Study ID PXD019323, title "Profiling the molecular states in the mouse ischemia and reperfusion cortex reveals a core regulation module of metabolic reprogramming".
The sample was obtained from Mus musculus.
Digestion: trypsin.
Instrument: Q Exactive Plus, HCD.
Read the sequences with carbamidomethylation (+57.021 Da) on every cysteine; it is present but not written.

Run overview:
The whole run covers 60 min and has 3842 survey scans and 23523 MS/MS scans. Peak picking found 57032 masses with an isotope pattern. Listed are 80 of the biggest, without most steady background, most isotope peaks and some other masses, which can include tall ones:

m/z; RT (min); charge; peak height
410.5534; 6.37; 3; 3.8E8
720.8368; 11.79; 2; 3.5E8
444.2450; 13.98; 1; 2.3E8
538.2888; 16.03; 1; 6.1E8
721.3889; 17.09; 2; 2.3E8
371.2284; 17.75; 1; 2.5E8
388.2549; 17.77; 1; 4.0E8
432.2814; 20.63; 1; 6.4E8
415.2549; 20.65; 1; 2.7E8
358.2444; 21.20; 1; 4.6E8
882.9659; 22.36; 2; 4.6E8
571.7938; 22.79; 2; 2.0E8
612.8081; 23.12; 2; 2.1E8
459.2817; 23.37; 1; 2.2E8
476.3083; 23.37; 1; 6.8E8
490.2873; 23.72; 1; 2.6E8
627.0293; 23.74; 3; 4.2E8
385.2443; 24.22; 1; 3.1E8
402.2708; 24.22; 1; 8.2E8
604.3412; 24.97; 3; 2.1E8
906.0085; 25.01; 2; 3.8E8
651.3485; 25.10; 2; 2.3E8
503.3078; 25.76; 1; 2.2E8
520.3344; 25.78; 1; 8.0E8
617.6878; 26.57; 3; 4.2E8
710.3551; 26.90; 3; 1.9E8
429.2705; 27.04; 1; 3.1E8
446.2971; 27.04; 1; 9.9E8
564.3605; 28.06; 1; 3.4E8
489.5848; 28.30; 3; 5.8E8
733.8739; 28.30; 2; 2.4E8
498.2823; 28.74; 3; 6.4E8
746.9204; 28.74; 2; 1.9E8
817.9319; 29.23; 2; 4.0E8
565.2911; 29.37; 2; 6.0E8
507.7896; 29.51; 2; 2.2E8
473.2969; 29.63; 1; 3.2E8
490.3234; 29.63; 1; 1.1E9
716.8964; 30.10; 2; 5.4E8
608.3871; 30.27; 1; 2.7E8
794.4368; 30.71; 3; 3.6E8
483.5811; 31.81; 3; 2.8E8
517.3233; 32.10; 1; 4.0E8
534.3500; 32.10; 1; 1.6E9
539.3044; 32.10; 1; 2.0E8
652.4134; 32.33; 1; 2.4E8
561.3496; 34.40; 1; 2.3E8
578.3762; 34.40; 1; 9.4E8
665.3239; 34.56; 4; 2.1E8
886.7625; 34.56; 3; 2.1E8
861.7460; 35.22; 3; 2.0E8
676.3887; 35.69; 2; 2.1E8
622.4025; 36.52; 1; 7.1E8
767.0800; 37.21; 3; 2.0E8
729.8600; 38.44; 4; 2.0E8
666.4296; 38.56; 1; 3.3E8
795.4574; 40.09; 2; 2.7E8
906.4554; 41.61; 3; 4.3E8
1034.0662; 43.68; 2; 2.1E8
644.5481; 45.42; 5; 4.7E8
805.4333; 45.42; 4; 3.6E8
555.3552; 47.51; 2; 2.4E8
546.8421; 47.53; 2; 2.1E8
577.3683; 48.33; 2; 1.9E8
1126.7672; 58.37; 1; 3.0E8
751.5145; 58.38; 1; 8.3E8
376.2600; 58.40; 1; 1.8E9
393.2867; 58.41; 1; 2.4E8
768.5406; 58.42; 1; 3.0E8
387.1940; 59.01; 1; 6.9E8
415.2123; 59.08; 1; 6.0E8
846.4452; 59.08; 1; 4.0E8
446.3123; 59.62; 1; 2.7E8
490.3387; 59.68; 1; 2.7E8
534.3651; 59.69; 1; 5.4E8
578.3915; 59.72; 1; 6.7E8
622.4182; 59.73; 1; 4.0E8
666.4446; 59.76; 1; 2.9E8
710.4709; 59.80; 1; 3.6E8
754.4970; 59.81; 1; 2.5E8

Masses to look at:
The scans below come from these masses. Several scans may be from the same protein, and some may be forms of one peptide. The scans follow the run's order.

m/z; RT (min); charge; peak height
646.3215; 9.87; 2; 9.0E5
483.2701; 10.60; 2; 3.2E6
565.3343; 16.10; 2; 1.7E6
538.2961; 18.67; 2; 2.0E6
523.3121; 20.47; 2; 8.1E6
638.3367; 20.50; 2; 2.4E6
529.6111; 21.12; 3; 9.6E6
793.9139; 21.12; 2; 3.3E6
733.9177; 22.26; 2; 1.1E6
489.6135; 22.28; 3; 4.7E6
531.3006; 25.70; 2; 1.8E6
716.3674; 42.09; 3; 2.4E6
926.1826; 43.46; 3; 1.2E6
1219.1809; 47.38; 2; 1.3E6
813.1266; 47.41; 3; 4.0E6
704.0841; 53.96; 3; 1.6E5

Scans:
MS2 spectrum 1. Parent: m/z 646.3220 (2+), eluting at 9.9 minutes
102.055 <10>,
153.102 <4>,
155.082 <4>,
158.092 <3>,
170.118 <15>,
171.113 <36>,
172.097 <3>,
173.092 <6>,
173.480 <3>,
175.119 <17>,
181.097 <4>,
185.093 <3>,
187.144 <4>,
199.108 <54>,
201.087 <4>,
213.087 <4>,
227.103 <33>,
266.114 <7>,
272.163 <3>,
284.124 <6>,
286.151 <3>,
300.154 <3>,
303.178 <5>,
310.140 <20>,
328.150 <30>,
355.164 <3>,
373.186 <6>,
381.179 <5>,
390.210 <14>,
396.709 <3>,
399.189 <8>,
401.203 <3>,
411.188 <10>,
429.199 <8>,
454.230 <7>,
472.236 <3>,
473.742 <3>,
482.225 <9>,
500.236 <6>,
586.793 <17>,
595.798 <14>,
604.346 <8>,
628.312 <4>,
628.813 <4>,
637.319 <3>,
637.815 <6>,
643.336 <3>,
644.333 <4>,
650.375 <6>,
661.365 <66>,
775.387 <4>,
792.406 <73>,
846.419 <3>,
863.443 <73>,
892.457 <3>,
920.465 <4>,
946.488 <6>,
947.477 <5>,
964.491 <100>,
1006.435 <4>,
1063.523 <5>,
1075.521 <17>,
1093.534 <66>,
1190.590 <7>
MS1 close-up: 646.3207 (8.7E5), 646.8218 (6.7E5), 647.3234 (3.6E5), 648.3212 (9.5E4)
Fragment ions:
ion	m/z
imm(E)	102.055
internal TA-H2O	155.082
y1-NH3	158.092
a2	171.113
internal TA	173.092
y1	175.119
b2-H2O	181.097
b2	199.108
internal PE	227.103
internal GK[hydroxyisobutyryl]	272.163
y2-NH3	286.151
a3	300.154
y2	303.178
b3-H2O	310.140
b3	328.150
y3-NH3	373.186
y3	390.210
y6^2+	396.709
internal PETA	399.189
a4	401.203
b4-H2O	411.188
b4	429.199
y8-H2O^2+	473.742
b5-H2O	482.225
b5	500.236
y10-H2O^2+	586.793
y10^2+	595.798
y4	604.346
precursor-H2O^2+	637.319
y5-NH3	644.333
y5	661.365
y6	792.406
y7-NH3	846.419
y7	863.443
y8-H2O	946.488
y8	964.491
y9-H2O	1075.521
y9	1093.534
y10	1190.590
Top candidate: TPETAMGK[hydroxyisobutyryl]SQR - 90%

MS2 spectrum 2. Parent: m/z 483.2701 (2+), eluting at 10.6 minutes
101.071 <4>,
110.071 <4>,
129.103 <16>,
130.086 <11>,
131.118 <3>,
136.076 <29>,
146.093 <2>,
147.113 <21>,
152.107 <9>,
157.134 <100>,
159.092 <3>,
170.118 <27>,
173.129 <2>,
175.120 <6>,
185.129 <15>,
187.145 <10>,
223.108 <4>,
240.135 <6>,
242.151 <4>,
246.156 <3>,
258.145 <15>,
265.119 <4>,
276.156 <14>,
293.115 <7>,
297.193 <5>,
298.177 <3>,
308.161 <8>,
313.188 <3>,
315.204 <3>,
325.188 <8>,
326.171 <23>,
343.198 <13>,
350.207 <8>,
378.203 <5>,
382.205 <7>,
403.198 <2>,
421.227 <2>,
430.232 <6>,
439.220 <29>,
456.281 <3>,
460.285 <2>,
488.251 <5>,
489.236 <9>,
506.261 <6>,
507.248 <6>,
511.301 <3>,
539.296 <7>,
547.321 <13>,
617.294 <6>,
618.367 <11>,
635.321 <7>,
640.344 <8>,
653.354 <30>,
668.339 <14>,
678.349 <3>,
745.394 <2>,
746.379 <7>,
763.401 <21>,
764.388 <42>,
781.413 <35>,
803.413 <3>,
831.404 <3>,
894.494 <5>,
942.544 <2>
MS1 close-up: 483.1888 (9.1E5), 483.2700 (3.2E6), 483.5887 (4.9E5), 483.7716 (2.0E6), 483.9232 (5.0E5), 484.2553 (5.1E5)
Fragment ions:
ion	m/z
imm(Q)	101.071
y1-H2O	129.103
y1-NH3	130.086
imm(Y)	136.076
y1	147.113
a2	157.134
b2	185.129
internal LQ	242.151
y2-H2O	258.145
internal YE-CO	265.119
y2	276.156
internal YE	293.115
b3	313.188
internal QK[hydroxyisobutyryl]-CO	315.204
internal QK[hydroxyisobutyryl]	343.198
internal K[hydroxyisobutyryl]Y-CO	350.207
internal K[hydroxyisobutyryl]Y	378.203
y5-H2O^2+	382.205
y3	439.220
internal LQK[hydroxyisobutyryl]	456.281
internal K[hydroxyisobutyryl]YE-H2O	489.236
internal QK[hydroxyisobutyryl]Y	506.261
internal K[hydroxyisobutyryl]YE	507.248
y4	653.354
y5-H2O	763.401
y5-NH3	764.388
y5	781.413
y6	894.494
Top candidate: ALQK[hydroxyisobutyryl]YEK - 90%

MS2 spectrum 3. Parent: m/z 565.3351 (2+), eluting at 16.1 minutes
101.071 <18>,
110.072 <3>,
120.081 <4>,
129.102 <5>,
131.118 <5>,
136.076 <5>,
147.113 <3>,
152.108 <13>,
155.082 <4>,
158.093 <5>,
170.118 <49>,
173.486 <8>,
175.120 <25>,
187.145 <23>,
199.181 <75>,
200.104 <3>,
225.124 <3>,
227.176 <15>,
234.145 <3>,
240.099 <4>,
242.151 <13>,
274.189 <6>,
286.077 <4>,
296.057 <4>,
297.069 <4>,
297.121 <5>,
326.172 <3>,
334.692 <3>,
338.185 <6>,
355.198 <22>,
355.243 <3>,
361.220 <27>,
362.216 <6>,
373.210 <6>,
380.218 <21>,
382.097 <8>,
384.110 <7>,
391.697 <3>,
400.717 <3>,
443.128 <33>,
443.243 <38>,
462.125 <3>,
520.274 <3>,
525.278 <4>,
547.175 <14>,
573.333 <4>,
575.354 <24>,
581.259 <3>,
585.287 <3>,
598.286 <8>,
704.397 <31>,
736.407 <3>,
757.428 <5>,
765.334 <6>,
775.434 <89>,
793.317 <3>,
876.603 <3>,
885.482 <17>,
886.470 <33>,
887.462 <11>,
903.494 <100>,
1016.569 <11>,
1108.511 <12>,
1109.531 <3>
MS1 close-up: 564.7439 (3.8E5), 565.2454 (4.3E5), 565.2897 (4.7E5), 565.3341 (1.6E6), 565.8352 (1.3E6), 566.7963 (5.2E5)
Fragment ions:
ion	m/z
imm(Q)	101.071
y1-NH3	158.093
y1	175.120
a2	199.181
internal QA	200.104
b2	227.176
internal LQ	242.151
y2	274.189
y3	361.220
y7-H2O^2+	443.243
y4	575.354
y5	704.397
y6-H2O	757.428
y6	775.434
y7-H2O	885.482
y7-NH3	886.470
y7	903.494
y8	1016.569
Top candidate: LLQAEK[hydroxyisobutyryl]SVR - 90%

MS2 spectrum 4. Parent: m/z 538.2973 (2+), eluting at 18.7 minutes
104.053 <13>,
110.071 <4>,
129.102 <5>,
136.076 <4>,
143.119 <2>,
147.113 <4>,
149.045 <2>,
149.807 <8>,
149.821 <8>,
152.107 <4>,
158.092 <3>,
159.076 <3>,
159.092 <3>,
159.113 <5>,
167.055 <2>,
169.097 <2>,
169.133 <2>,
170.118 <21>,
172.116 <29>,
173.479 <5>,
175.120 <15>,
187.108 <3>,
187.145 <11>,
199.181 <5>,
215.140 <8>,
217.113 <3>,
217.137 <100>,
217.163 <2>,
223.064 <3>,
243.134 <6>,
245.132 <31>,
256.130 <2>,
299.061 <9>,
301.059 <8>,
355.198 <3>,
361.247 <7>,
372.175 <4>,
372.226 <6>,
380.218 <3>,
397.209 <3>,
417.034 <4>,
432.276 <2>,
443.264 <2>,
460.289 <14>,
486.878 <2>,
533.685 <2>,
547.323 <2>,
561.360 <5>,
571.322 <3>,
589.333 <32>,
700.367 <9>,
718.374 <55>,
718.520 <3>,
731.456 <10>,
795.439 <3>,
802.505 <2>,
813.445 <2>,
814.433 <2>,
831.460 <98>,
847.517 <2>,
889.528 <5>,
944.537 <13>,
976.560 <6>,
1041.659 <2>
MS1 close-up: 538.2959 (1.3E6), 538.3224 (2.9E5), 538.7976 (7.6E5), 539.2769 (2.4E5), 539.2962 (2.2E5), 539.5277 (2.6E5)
Fragment ions:
ion	m/z
imm(M)	104.053
y1-NH3	158.092
y1	175.120
internal IE-CO	215.140
a2	217.137
internal IE	243.134
b2	245.132
internal IEE	372.175
y2-NH3	372.226
y3-NH3	443.264
y3	460.289
y4-H2O	571.322
y4	589.333
y5-H2O	700.367
y5	718.374
y6-H2O	813.445
y6-NH3	814.433
y6	831.460
y7	944.537
Top candidate: MIIEEAK[hydroxyisobutyryl]R - 90%

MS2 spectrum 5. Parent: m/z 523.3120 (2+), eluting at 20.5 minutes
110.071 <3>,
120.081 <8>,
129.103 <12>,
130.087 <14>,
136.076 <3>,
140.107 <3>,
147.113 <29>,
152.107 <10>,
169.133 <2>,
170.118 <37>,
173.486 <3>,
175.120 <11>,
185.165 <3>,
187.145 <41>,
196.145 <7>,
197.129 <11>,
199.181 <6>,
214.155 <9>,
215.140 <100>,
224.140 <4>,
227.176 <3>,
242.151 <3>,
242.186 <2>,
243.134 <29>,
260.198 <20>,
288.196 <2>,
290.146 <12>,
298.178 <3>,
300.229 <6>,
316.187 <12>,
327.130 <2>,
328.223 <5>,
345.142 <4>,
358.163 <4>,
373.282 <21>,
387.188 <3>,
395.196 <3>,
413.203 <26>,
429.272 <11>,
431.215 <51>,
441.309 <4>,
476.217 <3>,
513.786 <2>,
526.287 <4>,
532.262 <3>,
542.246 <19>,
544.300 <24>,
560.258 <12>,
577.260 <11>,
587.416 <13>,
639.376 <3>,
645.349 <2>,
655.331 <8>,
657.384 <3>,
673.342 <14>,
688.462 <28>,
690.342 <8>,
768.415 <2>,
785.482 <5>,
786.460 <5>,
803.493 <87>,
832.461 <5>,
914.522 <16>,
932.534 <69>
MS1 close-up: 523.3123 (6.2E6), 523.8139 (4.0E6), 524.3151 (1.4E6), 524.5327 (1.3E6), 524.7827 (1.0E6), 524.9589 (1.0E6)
Fragment ions:
ion	m/z
y1-H2O	129.103
y1-NH3	130.087
y1	147.113
internal LI-CO	199.181
a2	215.140
internal LI	227.176
y2-H2O	242.186
b2	243.134
y2	260.198
internal TK[hydroxyisobutyryl]-H2O	298.178
internal K[hydroxyisobutyryl]L-CO	300.229
internal TK[hydroxyisobutyryl]	316.187
internal K[hydroxyisobutyryl]L	328.223
b3	358.163
y3	373.282
internal DTK[hydroxyisobutyryl]-H2O	413.203
internal TK[hydroxyisobutyryl]L	429.272
internal DTK[hydroxyisobutyryl]	431.215
internal K[hydroxyisobutyryl]LI	441.309
internal DTK[hydroxyisobutyryl]L	544.300
internal EDTK[hydroxyisobutyryl]	560.258
y4	587.416
a5	645.349
b5-H2O	655.331
b5	673.342
y5	688.462
b6-H2O	768.415
y6-H2O	785.482
y6-NH3	786.460
y6	803.493
y7-H2O	914.522
y7	932.534
Top candidate: LEDTK[hydroxyisobutyryl]LIK - 90%

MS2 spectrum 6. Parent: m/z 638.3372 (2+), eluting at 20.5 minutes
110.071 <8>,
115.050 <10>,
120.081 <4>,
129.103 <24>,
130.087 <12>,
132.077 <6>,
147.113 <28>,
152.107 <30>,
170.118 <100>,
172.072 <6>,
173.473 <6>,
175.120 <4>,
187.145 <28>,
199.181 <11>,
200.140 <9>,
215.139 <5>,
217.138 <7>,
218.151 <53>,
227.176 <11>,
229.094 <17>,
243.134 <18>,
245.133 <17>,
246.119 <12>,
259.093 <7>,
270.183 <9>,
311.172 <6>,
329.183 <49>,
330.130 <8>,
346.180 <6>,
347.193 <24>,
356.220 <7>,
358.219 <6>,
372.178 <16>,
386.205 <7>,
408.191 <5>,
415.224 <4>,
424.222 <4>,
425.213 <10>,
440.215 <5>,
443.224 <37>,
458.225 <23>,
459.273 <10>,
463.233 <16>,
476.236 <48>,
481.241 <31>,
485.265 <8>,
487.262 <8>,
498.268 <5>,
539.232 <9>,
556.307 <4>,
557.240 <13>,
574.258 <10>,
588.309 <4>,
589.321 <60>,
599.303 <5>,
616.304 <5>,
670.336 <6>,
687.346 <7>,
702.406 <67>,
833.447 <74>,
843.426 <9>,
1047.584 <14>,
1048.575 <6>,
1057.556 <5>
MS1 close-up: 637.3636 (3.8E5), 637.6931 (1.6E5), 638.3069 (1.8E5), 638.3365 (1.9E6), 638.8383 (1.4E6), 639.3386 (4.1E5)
Fragment ions:
ion	m/z
b2	115.050
y1-H2O	129.103
y1-NH3	130.087
y1	147.113
internal GN	172.072
internal II-CO	199.181
y2-H2O	200.140
internal IE-CO	215.139
internal MI-CO	217.138
y2	218.151
internal II	227.176
b3	229.094
internal IE	243.134
internal MI	245.133
internal EE	259.093
y3-H2O	329.183
internal EEA	330.130
internal K[hydroxyisobutyryl]M	346.180
y3	347.193
internal IIE	356.220
internal MII	358.219
internal IEE	372.178
internal GNK[hydroxyisobutyryl]	386.205
b4-H2O	425.213
b4	443.224
y4-H2O	458.225
y4	476.236
internal IIEE	485.265
internal MIIE	487.262
b5-NH3	557.240
y5	589.321
b6	687.346
y6	702.406
y7	833.447
y8	1047.584
Top candidate: GGNK[hydroxyisobutyryl]MIIEEAK - 90%

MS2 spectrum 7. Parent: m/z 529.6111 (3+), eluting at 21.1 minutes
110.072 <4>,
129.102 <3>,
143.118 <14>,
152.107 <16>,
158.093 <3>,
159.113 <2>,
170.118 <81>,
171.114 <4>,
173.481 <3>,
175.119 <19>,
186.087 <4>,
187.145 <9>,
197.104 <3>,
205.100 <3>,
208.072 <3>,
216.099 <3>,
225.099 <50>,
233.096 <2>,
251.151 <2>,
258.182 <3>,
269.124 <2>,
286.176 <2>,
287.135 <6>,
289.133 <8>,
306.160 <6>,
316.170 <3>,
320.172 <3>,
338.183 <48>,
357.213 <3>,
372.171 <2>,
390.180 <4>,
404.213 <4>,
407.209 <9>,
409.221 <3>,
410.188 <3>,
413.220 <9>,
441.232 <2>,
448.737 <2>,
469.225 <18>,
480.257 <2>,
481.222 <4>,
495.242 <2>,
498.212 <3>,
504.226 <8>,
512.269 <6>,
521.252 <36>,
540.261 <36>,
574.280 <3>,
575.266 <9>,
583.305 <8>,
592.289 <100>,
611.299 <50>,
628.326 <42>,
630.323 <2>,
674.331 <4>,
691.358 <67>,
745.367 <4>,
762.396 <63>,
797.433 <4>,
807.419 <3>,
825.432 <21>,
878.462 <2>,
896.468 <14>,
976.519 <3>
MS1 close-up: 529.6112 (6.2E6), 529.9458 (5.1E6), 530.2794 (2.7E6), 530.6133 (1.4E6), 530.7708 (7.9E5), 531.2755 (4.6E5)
Fragment ions:
ion	m/z
imm(H)	110.072
internal AV-CO	143.118
y1-NH3	158.093
internal AV	171.114
y1	175.119
internal AN	186.087
a2	197.104
internal TM-CO	205.100
internal NT	216.099
b2	225.099
internal TM	233.096
internal HI	251.151
internal AK[hydroxyisobutyryl]-CO	258.182
internal ANT-H2O	269.124
internal AK[hydroxyisobutyryl]	286.176
internal ANT	287.135
y2-NH3	289.133
y2	306.160
internal IMA	316.170
b3-H2O	320.172
b3	338.183
internal AAK[hydroxyisobutyryl]	357.213
y3-NH3	390.180
b7-H2O^2+	404.213
y3	407.209
b7^2+	413.220
a4	441.232
b8^2+	448.737
b4	469.225
y8-NH3^2+	480.257
y4-NH3	504.226
a5	512.269
y4	521.252
b5	540.261
y5-H2O	574.280
y5-NH3	575.266
a6	583.305
y5	592.289
b6	611.299
y6-NH3	674.331
y6	691.358
y7-NH3	745.367
y7	762.396
a7	797.433
b7-H2O	807.419
b7	825.432
b8-H2O	878.462
b8	896.468
y8	976.519
Top candidate: SHIMAAK[hydroxyisobutyryl]AVANTMR - 90%

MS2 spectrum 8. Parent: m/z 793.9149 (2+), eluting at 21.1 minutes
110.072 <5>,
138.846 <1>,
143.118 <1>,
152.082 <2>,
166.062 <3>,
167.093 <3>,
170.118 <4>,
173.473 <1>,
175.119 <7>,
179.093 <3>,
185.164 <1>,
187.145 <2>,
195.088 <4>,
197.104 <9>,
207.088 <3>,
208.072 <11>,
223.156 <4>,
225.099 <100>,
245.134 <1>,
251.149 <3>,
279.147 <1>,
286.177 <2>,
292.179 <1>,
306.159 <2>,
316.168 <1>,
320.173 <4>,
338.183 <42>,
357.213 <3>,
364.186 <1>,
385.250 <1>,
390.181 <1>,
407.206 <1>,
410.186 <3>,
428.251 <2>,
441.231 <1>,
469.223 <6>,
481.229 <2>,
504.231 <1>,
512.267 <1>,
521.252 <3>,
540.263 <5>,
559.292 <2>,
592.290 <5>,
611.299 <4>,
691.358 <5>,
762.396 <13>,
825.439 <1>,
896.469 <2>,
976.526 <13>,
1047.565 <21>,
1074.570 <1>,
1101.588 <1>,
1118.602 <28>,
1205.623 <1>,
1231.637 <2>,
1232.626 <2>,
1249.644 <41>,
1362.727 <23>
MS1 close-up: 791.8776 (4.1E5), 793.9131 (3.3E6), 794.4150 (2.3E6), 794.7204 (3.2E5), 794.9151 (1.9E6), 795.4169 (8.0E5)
The same neutral mass as scan 7, at another charge and at about the same time. Recurring here: scan 7's y1, y2, y3, y4, y5, y6, y7 and y8.
Fragment ions:
ion	m/z
imm(H)	110.072
y1	175.119
a2	197.104
b2-H2O	207.088
internal HI-CO	223.156
b2	225.099
internal IM	245.134
internal HI	251.149
internal AK[hydroxyisobutyryl]	286.177
y2	306.159
internal IMA	316.168
b3-H2O	320.173
b3	338.183
internal AAK[hydroxyisobutyryl]	357.213
y3-NH3	390.181
y3	407.206
internal AAK[hydroxyisobutyryl]A	428.251
a4	441.231
b4	469.223
a5	512.267
y4	521.252
b5	540.263
y5	592.290
b6	611.299
y6	691.358
y7	762.396
b7	825.439
b8	896.469
y8	976.526
y9	1047.565
y10	1118.602
y11-H2O	1231.637
y11-NH3	1232.626
y11	1249.644
y12	1362.727
Top candidate: SHIMAAK[hydroxyisobutyryl]AVANTMR - 90%

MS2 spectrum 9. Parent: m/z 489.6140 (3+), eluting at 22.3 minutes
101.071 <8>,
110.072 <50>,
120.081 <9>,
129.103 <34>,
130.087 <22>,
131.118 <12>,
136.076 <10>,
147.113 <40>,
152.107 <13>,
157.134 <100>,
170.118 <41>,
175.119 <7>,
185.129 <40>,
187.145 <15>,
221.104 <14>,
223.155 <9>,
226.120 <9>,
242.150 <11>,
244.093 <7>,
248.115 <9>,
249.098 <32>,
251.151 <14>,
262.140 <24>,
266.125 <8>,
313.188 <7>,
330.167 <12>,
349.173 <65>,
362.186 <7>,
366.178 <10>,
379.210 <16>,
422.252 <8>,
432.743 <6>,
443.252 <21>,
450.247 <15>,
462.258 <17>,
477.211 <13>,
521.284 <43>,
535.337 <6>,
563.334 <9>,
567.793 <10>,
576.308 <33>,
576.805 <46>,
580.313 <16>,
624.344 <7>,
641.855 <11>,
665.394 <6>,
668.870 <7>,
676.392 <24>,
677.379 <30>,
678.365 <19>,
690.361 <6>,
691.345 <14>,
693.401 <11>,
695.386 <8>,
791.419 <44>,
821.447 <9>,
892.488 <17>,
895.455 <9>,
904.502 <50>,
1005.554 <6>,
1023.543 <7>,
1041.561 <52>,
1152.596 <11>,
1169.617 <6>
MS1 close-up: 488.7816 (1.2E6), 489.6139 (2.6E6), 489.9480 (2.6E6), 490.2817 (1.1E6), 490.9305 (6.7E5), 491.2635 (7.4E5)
Fragment ions:
ion	m/z
imm(Q)	101.071
imm(H)	110.072
y1-H2O	129.103
y1-NH3	130.087
y1	147.113
a2	157.134
b2	185.129
internal HL-CO	223.155
internal IQ	242.150
internal HL	251.151
y2	262.140
internal QH	266.125
internal AIQ	313.188
internal DK[hydroxyisobutyryl]	330.167
y3	349.173
internal HLD	366.178
internal IQH	379.210
internal LDK[hydroxyisobutyryl]	443.252
internal AIQH	450.247
y4	462.258
y8^2+	521.284
a5	535.337
b5	563.334
y9-H2O^2+	576.308
y9-NH3^2+	576.805
internal HLDK[hydroxyisobutyryl]	580.313
y10^2+	641.855
y5	676.392
y11^2+	677.379
y6	791.419
y7	904.502
y8-H2O	1023.543
y8	1041.561
y9-NH3	1152.596
y9	1169.617
Top candidate: IAIQHLDK[hydroxyisobutyryl]ISDK - 90%

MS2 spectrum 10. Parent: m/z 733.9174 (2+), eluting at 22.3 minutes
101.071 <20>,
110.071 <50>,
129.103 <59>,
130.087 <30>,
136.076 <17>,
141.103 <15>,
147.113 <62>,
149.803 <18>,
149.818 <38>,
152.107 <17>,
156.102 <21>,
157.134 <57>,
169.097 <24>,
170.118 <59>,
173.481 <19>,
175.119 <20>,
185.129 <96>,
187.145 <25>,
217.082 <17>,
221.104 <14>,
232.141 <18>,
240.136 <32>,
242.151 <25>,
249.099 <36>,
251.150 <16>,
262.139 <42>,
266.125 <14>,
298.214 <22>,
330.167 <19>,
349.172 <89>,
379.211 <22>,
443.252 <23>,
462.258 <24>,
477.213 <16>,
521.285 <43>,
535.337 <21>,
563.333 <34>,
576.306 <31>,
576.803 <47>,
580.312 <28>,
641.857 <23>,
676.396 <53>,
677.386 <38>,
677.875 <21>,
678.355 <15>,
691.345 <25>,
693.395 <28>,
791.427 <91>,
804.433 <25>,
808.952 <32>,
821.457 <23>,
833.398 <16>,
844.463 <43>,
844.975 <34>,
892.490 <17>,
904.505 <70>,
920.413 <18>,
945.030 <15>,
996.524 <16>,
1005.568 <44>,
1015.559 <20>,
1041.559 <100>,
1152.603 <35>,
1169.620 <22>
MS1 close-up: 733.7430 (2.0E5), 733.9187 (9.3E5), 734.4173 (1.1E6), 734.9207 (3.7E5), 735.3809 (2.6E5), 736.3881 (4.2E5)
Same neutral mass as scan 9, in a different charge state and at about the same time. The peaks in common include that scan's y3, y4, y5, y7, y8, y8^2+, y9 and y10^2+.
Fragment ions:
ion	m/z
imm(Q)	101.071
imm(H)	110.071
y1-H2O	129.103
y1-NH3	130.087
y1	147.113
a2	157.134
b2	185.129
internal IQ	242.151
internal HL	251.150
y2	262.139
internal QH	266.125
b3	298.214
internal DK[hydroxyisobutyryl]	330.167
y3	349.172
internal IQH	379.211
internal LDK[hydroxyisobutyryl]	443.252
y4	462.258
y8^2+	521.285
a5	535.337
b5	563.333
y9-H2O^2+	576.306
y9-NH3^2+	576.803
internal HLDK[hydroxyisobutyryl]	580.312
y10^2+	641.857
y5	676.396
y7	904.505
b8	1005.568
y8	1041.559
y9-NH3	1152.603
y9	1169.620
Top candidate: IAIQHLDK[hydroxyisobutyryl]ISDK - 90%

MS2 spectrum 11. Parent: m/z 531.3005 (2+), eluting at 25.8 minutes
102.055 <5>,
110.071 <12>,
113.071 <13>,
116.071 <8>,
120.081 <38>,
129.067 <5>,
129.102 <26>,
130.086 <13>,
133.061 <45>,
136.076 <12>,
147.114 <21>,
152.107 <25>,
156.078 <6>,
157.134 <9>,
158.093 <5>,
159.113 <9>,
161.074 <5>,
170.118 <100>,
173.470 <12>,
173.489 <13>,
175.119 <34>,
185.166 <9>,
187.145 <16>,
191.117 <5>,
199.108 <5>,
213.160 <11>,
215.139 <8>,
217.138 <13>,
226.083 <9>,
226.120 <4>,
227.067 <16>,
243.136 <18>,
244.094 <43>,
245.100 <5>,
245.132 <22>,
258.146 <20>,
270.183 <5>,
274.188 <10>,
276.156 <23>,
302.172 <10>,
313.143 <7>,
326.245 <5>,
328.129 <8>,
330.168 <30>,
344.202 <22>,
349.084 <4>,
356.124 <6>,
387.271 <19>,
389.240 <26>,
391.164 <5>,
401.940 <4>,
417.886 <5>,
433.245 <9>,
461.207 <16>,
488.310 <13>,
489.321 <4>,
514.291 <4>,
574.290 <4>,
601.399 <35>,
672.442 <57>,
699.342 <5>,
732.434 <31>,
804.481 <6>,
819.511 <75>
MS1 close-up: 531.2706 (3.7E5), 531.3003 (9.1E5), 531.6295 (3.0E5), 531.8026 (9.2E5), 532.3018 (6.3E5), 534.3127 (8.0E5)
Fragment ions:
ion	m/z
imm(E)	102.055
y1-H2O	129.102
y1-NH3	130.086
y1	147.114
y2-H2O	258.146
y2	276.156
a2	302.172
b2-NH3	313.143
internal LVI	326.245
b2	330.168
internal MLV	344.202
y3	389.240
b3	461.207
y4	488.310
b4	574.290
y5	601.399
y6	732.434
Top candidate: DK[hydroxyisobutyryl]MLVIEK - 90%

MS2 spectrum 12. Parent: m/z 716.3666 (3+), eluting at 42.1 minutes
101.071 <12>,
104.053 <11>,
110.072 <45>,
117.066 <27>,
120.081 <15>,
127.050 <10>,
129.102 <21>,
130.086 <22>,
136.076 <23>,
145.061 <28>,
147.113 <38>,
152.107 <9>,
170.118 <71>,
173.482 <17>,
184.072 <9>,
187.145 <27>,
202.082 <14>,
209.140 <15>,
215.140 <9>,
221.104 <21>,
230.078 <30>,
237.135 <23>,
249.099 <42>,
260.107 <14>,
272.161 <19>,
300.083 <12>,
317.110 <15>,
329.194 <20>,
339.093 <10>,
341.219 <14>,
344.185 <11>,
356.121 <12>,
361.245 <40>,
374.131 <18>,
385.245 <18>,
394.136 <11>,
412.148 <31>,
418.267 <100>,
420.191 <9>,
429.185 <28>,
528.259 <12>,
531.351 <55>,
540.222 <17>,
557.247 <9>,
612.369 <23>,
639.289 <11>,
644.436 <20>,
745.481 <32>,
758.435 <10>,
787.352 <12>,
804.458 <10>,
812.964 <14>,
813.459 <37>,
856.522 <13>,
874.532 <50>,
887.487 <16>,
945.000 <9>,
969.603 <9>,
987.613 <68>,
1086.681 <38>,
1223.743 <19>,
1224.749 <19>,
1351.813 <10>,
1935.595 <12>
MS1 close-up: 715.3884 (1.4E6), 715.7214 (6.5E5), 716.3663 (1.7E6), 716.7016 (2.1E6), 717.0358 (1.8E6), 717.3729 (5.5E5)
Fragment ions:
ion	m/z
imm(Q)	101.071
imm(M)	104.053
imm(H)	110.072
a2	117.066
b2-H2O	127.050
y1-H2O	129.102
y1-NH3	130.086
imm(Y)	136.076
b2	145.061
y1	147.113
internal SN-H2O	184.072
internal TL-CO	187.145
internal SN	202.082
internal HV-CO	209.140
internal TL	215.140
internal ND	230.078
internal HV	237.135
internal MQ	260.107
internal GK[hydroxyisobutyryl]	272.161
internal SND	317.110
internal IET	344.185
b4-H2O	356.121
y2	361.245
b4	374.131
internal IGK[hydroxyisobutyryl]	385.245
y3	418.267
internal QYQ	420.191
internal YQHV	528.259
y4	531.351
internal QYQH	557.247
y10^2+	612.369
y5	644.436
y6	745.481
y13-H2O^2+	812.964
y13-NH3^2+	813.459
y7-H2O	856.522
y7	874.532
y14^2+	887.487
y15^2+	945.000
y8-H2O	969.603
y8	987.613
y9	1086.681
y10	1223.743
y10 isotope	1224.749
y11	1351.813
Top candidate: GSNDMQYQHVIETLIGK[hydroxyisobutyryl]K - 90%

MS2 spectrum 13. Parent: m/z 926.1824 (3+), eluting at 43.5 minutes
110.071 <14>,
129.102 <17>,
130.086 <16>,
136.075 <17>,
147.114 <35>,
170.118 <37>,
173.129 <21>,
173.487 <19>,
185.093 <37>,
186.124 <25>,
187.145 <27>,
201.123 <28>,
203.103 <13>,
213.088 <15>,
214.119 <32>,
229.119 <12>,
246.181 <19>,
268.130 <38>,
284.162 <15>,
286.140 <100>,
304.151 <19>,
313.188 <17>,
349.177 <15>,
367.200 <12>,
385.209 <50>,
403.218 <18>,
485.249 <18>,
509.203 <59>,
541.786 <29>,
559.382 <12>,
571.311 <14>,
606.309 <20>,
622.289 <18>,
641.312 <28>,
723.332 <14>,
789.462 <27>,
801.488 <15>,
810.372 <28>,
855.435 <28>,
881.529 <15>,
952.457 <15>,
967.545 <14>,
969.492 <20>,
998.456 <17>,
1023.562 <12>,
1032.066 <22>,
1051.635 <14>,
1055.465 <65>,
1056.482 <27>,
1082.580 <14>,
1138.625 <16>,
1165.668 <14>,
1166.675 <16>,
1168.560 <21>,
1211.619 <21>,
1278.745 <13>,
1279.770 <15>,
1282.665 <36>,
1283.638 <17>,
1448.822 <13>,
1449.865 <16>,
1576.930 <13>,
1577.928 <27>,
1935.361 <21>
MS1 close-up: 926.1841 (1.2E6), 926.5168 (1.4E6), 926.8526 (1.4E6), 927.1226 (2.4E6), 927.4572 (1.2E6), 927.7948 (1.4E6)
Fragment ions:
ion	m/z
imm(H)	110.071
y1-H2O	129.102
y1-NH3	130.086
y1	147.114
y3^2+	173.129
b2-H2O	185.093
b2	203.103
y2	246.181
b3-H2O	286.140
b3	304.151
internal VVN	313.188
b4-H2O	385.209
b4	403.218
y4	559.382
y6	801.488
y8	1051.635
y9	1165.668
y9 isotope	1166.675
y10	1278.745
y14	1576.930
Top candidate: TTTVVNVEGDALGAGILNHLNQK[hydroxyisobutyryl]VVK - 40%

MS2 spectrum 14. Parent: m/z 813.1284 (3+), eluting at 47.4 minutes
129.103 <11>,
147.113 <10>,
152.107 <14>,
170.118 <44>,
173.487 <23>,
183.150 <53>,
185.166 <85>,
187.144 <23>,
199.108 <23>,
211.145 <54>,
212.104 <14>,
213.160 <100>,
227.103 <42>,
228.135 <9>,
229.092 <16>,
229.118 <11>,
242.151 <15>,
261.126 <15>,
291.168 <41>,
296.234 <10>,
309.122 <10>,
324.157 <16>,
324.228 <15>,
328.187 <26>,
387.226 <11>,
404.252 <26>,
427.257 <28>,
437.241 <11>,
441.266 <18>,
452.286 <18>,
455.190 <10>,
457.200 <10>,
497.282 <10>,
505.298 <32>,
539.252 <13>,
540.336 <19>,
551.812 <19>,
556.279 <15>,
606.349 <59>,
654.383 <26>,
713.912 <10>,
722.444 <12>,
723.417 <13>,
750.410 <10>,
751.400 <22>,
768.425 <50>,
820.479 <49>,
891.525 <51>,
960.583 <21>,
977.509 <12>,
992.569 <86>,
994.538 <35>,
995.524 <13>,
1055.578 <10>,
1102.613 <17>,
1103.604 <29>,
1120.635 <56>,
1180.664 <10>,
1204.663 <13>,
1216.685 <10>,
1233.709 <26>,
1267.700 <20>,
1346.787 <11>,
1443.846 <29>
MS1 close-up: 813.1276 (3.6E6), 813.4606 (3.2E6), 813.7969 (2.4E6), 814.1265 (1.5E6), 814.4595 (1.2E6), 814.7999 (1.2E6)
Fragment ions:
ion	m/z
y1-H2O	129.103
y1	147.113
internal PL-CO	183.150
a2	185.166
internal PE-CO	199.108
internal PL	211.145
internal NP	212.104
b2	213.160
internal PE	227.103
internal IN	228.135
internal NN	229.092
internal DI	229.118
internal IQ	242.151
y3	291.168
internal PEP	324.157
internal PLI	324.228
internal LVD	328.187
y4-NH3	387.226
y4	404.252
b4	427.257
internal PEPL	437.241
internal PLIQ	452.286
internal NNPE	455.190
y5	505.298
b5	540.336
y10-H2O^2+	551.812
y6	606.349
b6	654.383
y13-NH3^2+	713.912
b7-H2O	750.410
b7-NH3	751.400
b7	768.425
y7	820.479
y8	891.525
b9-NH3	977.509
y9	992.569
b9	994.538
b20^2+	1102.613
y10-NH3	1103.604
y10	1120.635
b11	1204.663
y11-NH3	1216.685
y11	1233.709
y12	1346.787
y13	1443.846
Top candidate: VLVDINNPEPLIQTAK[hydroxyisobutyryl]TTLGSK - 90%

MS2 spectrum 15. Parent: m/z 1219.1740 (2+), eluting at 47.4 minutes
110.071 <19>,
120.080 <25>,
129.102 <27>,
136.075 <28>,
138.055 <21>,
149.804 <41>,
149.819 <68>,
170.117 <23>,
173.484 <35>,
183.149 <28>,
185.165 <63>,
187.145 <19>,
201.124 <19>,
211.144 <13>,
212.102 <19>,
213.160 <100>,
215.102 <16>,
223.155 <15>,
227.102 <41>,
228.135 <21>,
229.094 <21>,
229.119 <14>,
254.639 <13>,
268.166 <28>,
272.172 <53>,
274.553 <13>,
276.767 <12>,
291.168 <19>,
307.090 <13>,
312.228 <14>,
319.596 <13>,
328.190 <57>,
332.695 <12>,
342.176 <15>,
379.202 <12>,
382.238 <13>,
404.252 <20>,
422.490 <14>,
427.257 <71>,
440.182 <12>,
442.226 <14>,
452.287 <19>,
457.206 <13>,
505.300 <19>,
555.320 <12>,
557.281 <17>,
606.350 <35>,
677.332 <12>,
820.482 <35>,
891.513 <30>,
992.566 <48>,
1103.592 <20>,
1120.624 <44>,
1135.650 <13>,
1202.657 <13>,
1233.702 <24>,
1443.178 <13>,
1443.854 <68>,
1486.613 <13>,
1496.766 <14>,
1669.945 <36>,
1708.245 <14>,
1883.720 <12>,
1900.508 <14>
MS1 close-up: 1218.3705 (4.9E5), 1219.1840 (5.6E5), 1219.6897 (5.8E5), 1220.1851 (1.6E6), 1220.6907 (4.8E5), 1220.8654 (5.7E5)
Same neutral mass as scan 14, in a different charge state and at about the same time. Shared peaks include that scan's y5, y6, y7, y8, y9, y10, y11 and y13.
Fragment ions:
ion	m/z
y1-H2O	129.102
a2	185.165
b2	213.160
y3	291.168
b3	312.228
internal LVD	328.190
internal INN	342.176
y4	404.252
b4	427.257
internal PLIQ	452.287
internal DINN	457.206
y5	505.300
y6	606.350
y7	820.482
y8	891.513
y9	992.566
y10-NH3	1103.592
y10	1120.624
y11	1233.702
y13	1443.854
y15	1669.945
Top candidate: VLVDINNPEPLIQTAK[hydroxyisobutyryl]TTLGSK - 90%

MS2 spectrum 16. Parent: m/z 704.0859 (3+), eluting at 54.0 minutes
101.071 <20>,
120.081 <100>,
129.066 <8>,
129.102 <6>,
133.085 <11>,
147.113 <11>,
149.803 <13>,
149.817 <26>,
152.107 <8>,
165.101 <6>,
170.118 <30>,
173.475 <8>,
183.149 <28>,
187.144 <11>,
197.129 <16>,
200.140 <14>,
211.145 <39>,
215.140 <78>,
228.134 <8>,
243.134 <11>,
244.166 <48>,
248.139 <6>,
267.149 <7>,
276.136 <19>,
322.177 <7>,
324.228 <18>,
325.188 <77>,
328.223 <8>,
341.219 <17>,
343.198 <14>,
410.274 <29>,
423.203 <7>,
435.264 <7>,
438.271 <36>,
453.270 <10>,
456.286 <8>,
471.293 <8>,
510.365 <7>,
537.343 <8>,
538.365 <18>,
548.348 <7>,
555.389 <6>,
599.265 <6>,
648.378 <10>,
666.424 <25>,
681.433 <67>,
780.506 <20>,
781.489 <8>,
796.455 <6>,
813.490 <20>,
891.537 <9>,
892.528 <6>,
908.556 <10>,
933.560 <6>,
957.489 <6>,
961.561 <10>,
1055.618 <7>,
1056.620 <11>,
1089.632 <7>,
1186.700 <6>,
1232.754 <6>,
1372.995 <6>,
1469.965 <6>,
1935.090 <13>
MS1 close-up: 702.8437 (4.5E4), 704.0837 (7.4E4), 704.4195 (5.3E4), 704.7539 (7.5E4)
Fragment ions:
ion	m/z
imm(Q)	101.071
imm(F)	120.081
y1-H2O	129.102
y1	147.113
a2	215.140
b2	243.134
y2	244.166
b3-H2O	322.177
internal IPL	324.228
internal QVP	325.188
y6^2+	341.219
internal QFF	423.203
b4-H2O	435.264
internal QVPL	438.271
b4	453.270
y4	471.293
internal PLLK[hydroxyisobutyryl]	538.365
b5-H2O	548.348
internal PLLK[hydroxyisobutyryl]Q	666.424
y6	681.433
y7	780.506
internal PLLK[hydroxyisobutyryl]QF	813.490
y8-NH3	891.537
b7	908.556
b8	1055.618
Top candidate: EIPLLK[hydroxyisobutyryl]QFFQVPLNIPK - 90%

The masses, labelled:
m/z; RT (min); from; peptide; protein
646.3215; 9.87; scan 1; TPETAMGK[hydroxyisobutyryl]SQR; Slc1a4
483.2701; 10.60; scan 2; ALQK[hydroxyisobutyryl]YEK; Cct5
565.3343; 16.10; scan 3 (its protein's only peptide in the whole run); LLQAEK[hydroxyisobutyryl]SVR; Dguok (rests on one peptide)
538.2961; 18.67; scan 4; MIIEEAK[hydroxyisobutyryl]R; Cct5
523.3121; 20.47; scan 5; LEDTK[hydroxyisobutyryl]LIK; Cct5
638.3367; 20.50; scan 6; GGNK[hydroxyisobutyryl]MIIEEAK; Cct5
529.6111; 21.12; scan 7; SHIMAAK[hydroxyisobutyryl]AVANTMR; Cct5
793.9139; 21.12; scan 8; SHIMAAK[hydroxyisobutyryl]AVANTMR; Cct5
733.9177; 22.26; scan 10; IAIQHLDK[hydroxyisobutyryl]ISDK; Cct5
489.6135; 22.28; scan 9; IAIQHLDK[hydroxyisobutyryl]ISDK; Cct5
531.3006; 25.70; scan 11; DK[hydroxyisobutyryl]MLVIEK; Cct5
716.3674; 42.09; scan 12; GSNDMQYQHVIETLIGK[hydroxyisobutyryl]K; Cct5
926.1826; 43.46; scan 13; TTTVVNVEGDALGAGILNHLNQK[hydroxyisobutyryl]VVK (only a guess); Slc1a4, if the peptide is right
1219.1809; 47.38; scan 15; VLVDINNPEPLIQTAK[hydroxyisobutyryl]TTLGSK; Cct5
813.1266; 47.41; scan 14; VLVDINNPEPLIQTAK[hydroxyisobutyryl]TTLGSK; Cct5
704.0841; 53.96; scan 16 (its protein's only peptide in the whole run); EIPLLK[hydroxyisobutyryl]QFFQVPLNIPK; Gstk1 (rests on one peptide)

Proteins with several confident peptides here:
- Scans 2, 4, 5, 6, 7, 8, 9, 10, 11, 12, 14 and 15: 9 peptides of T-complex protein 1 subunit epsilon (Cct5, P80316). These scans cover residues 36-49, 143-176, 219-226, 276-282, 369-376, 389-400 and 497-514 of its 541 residues.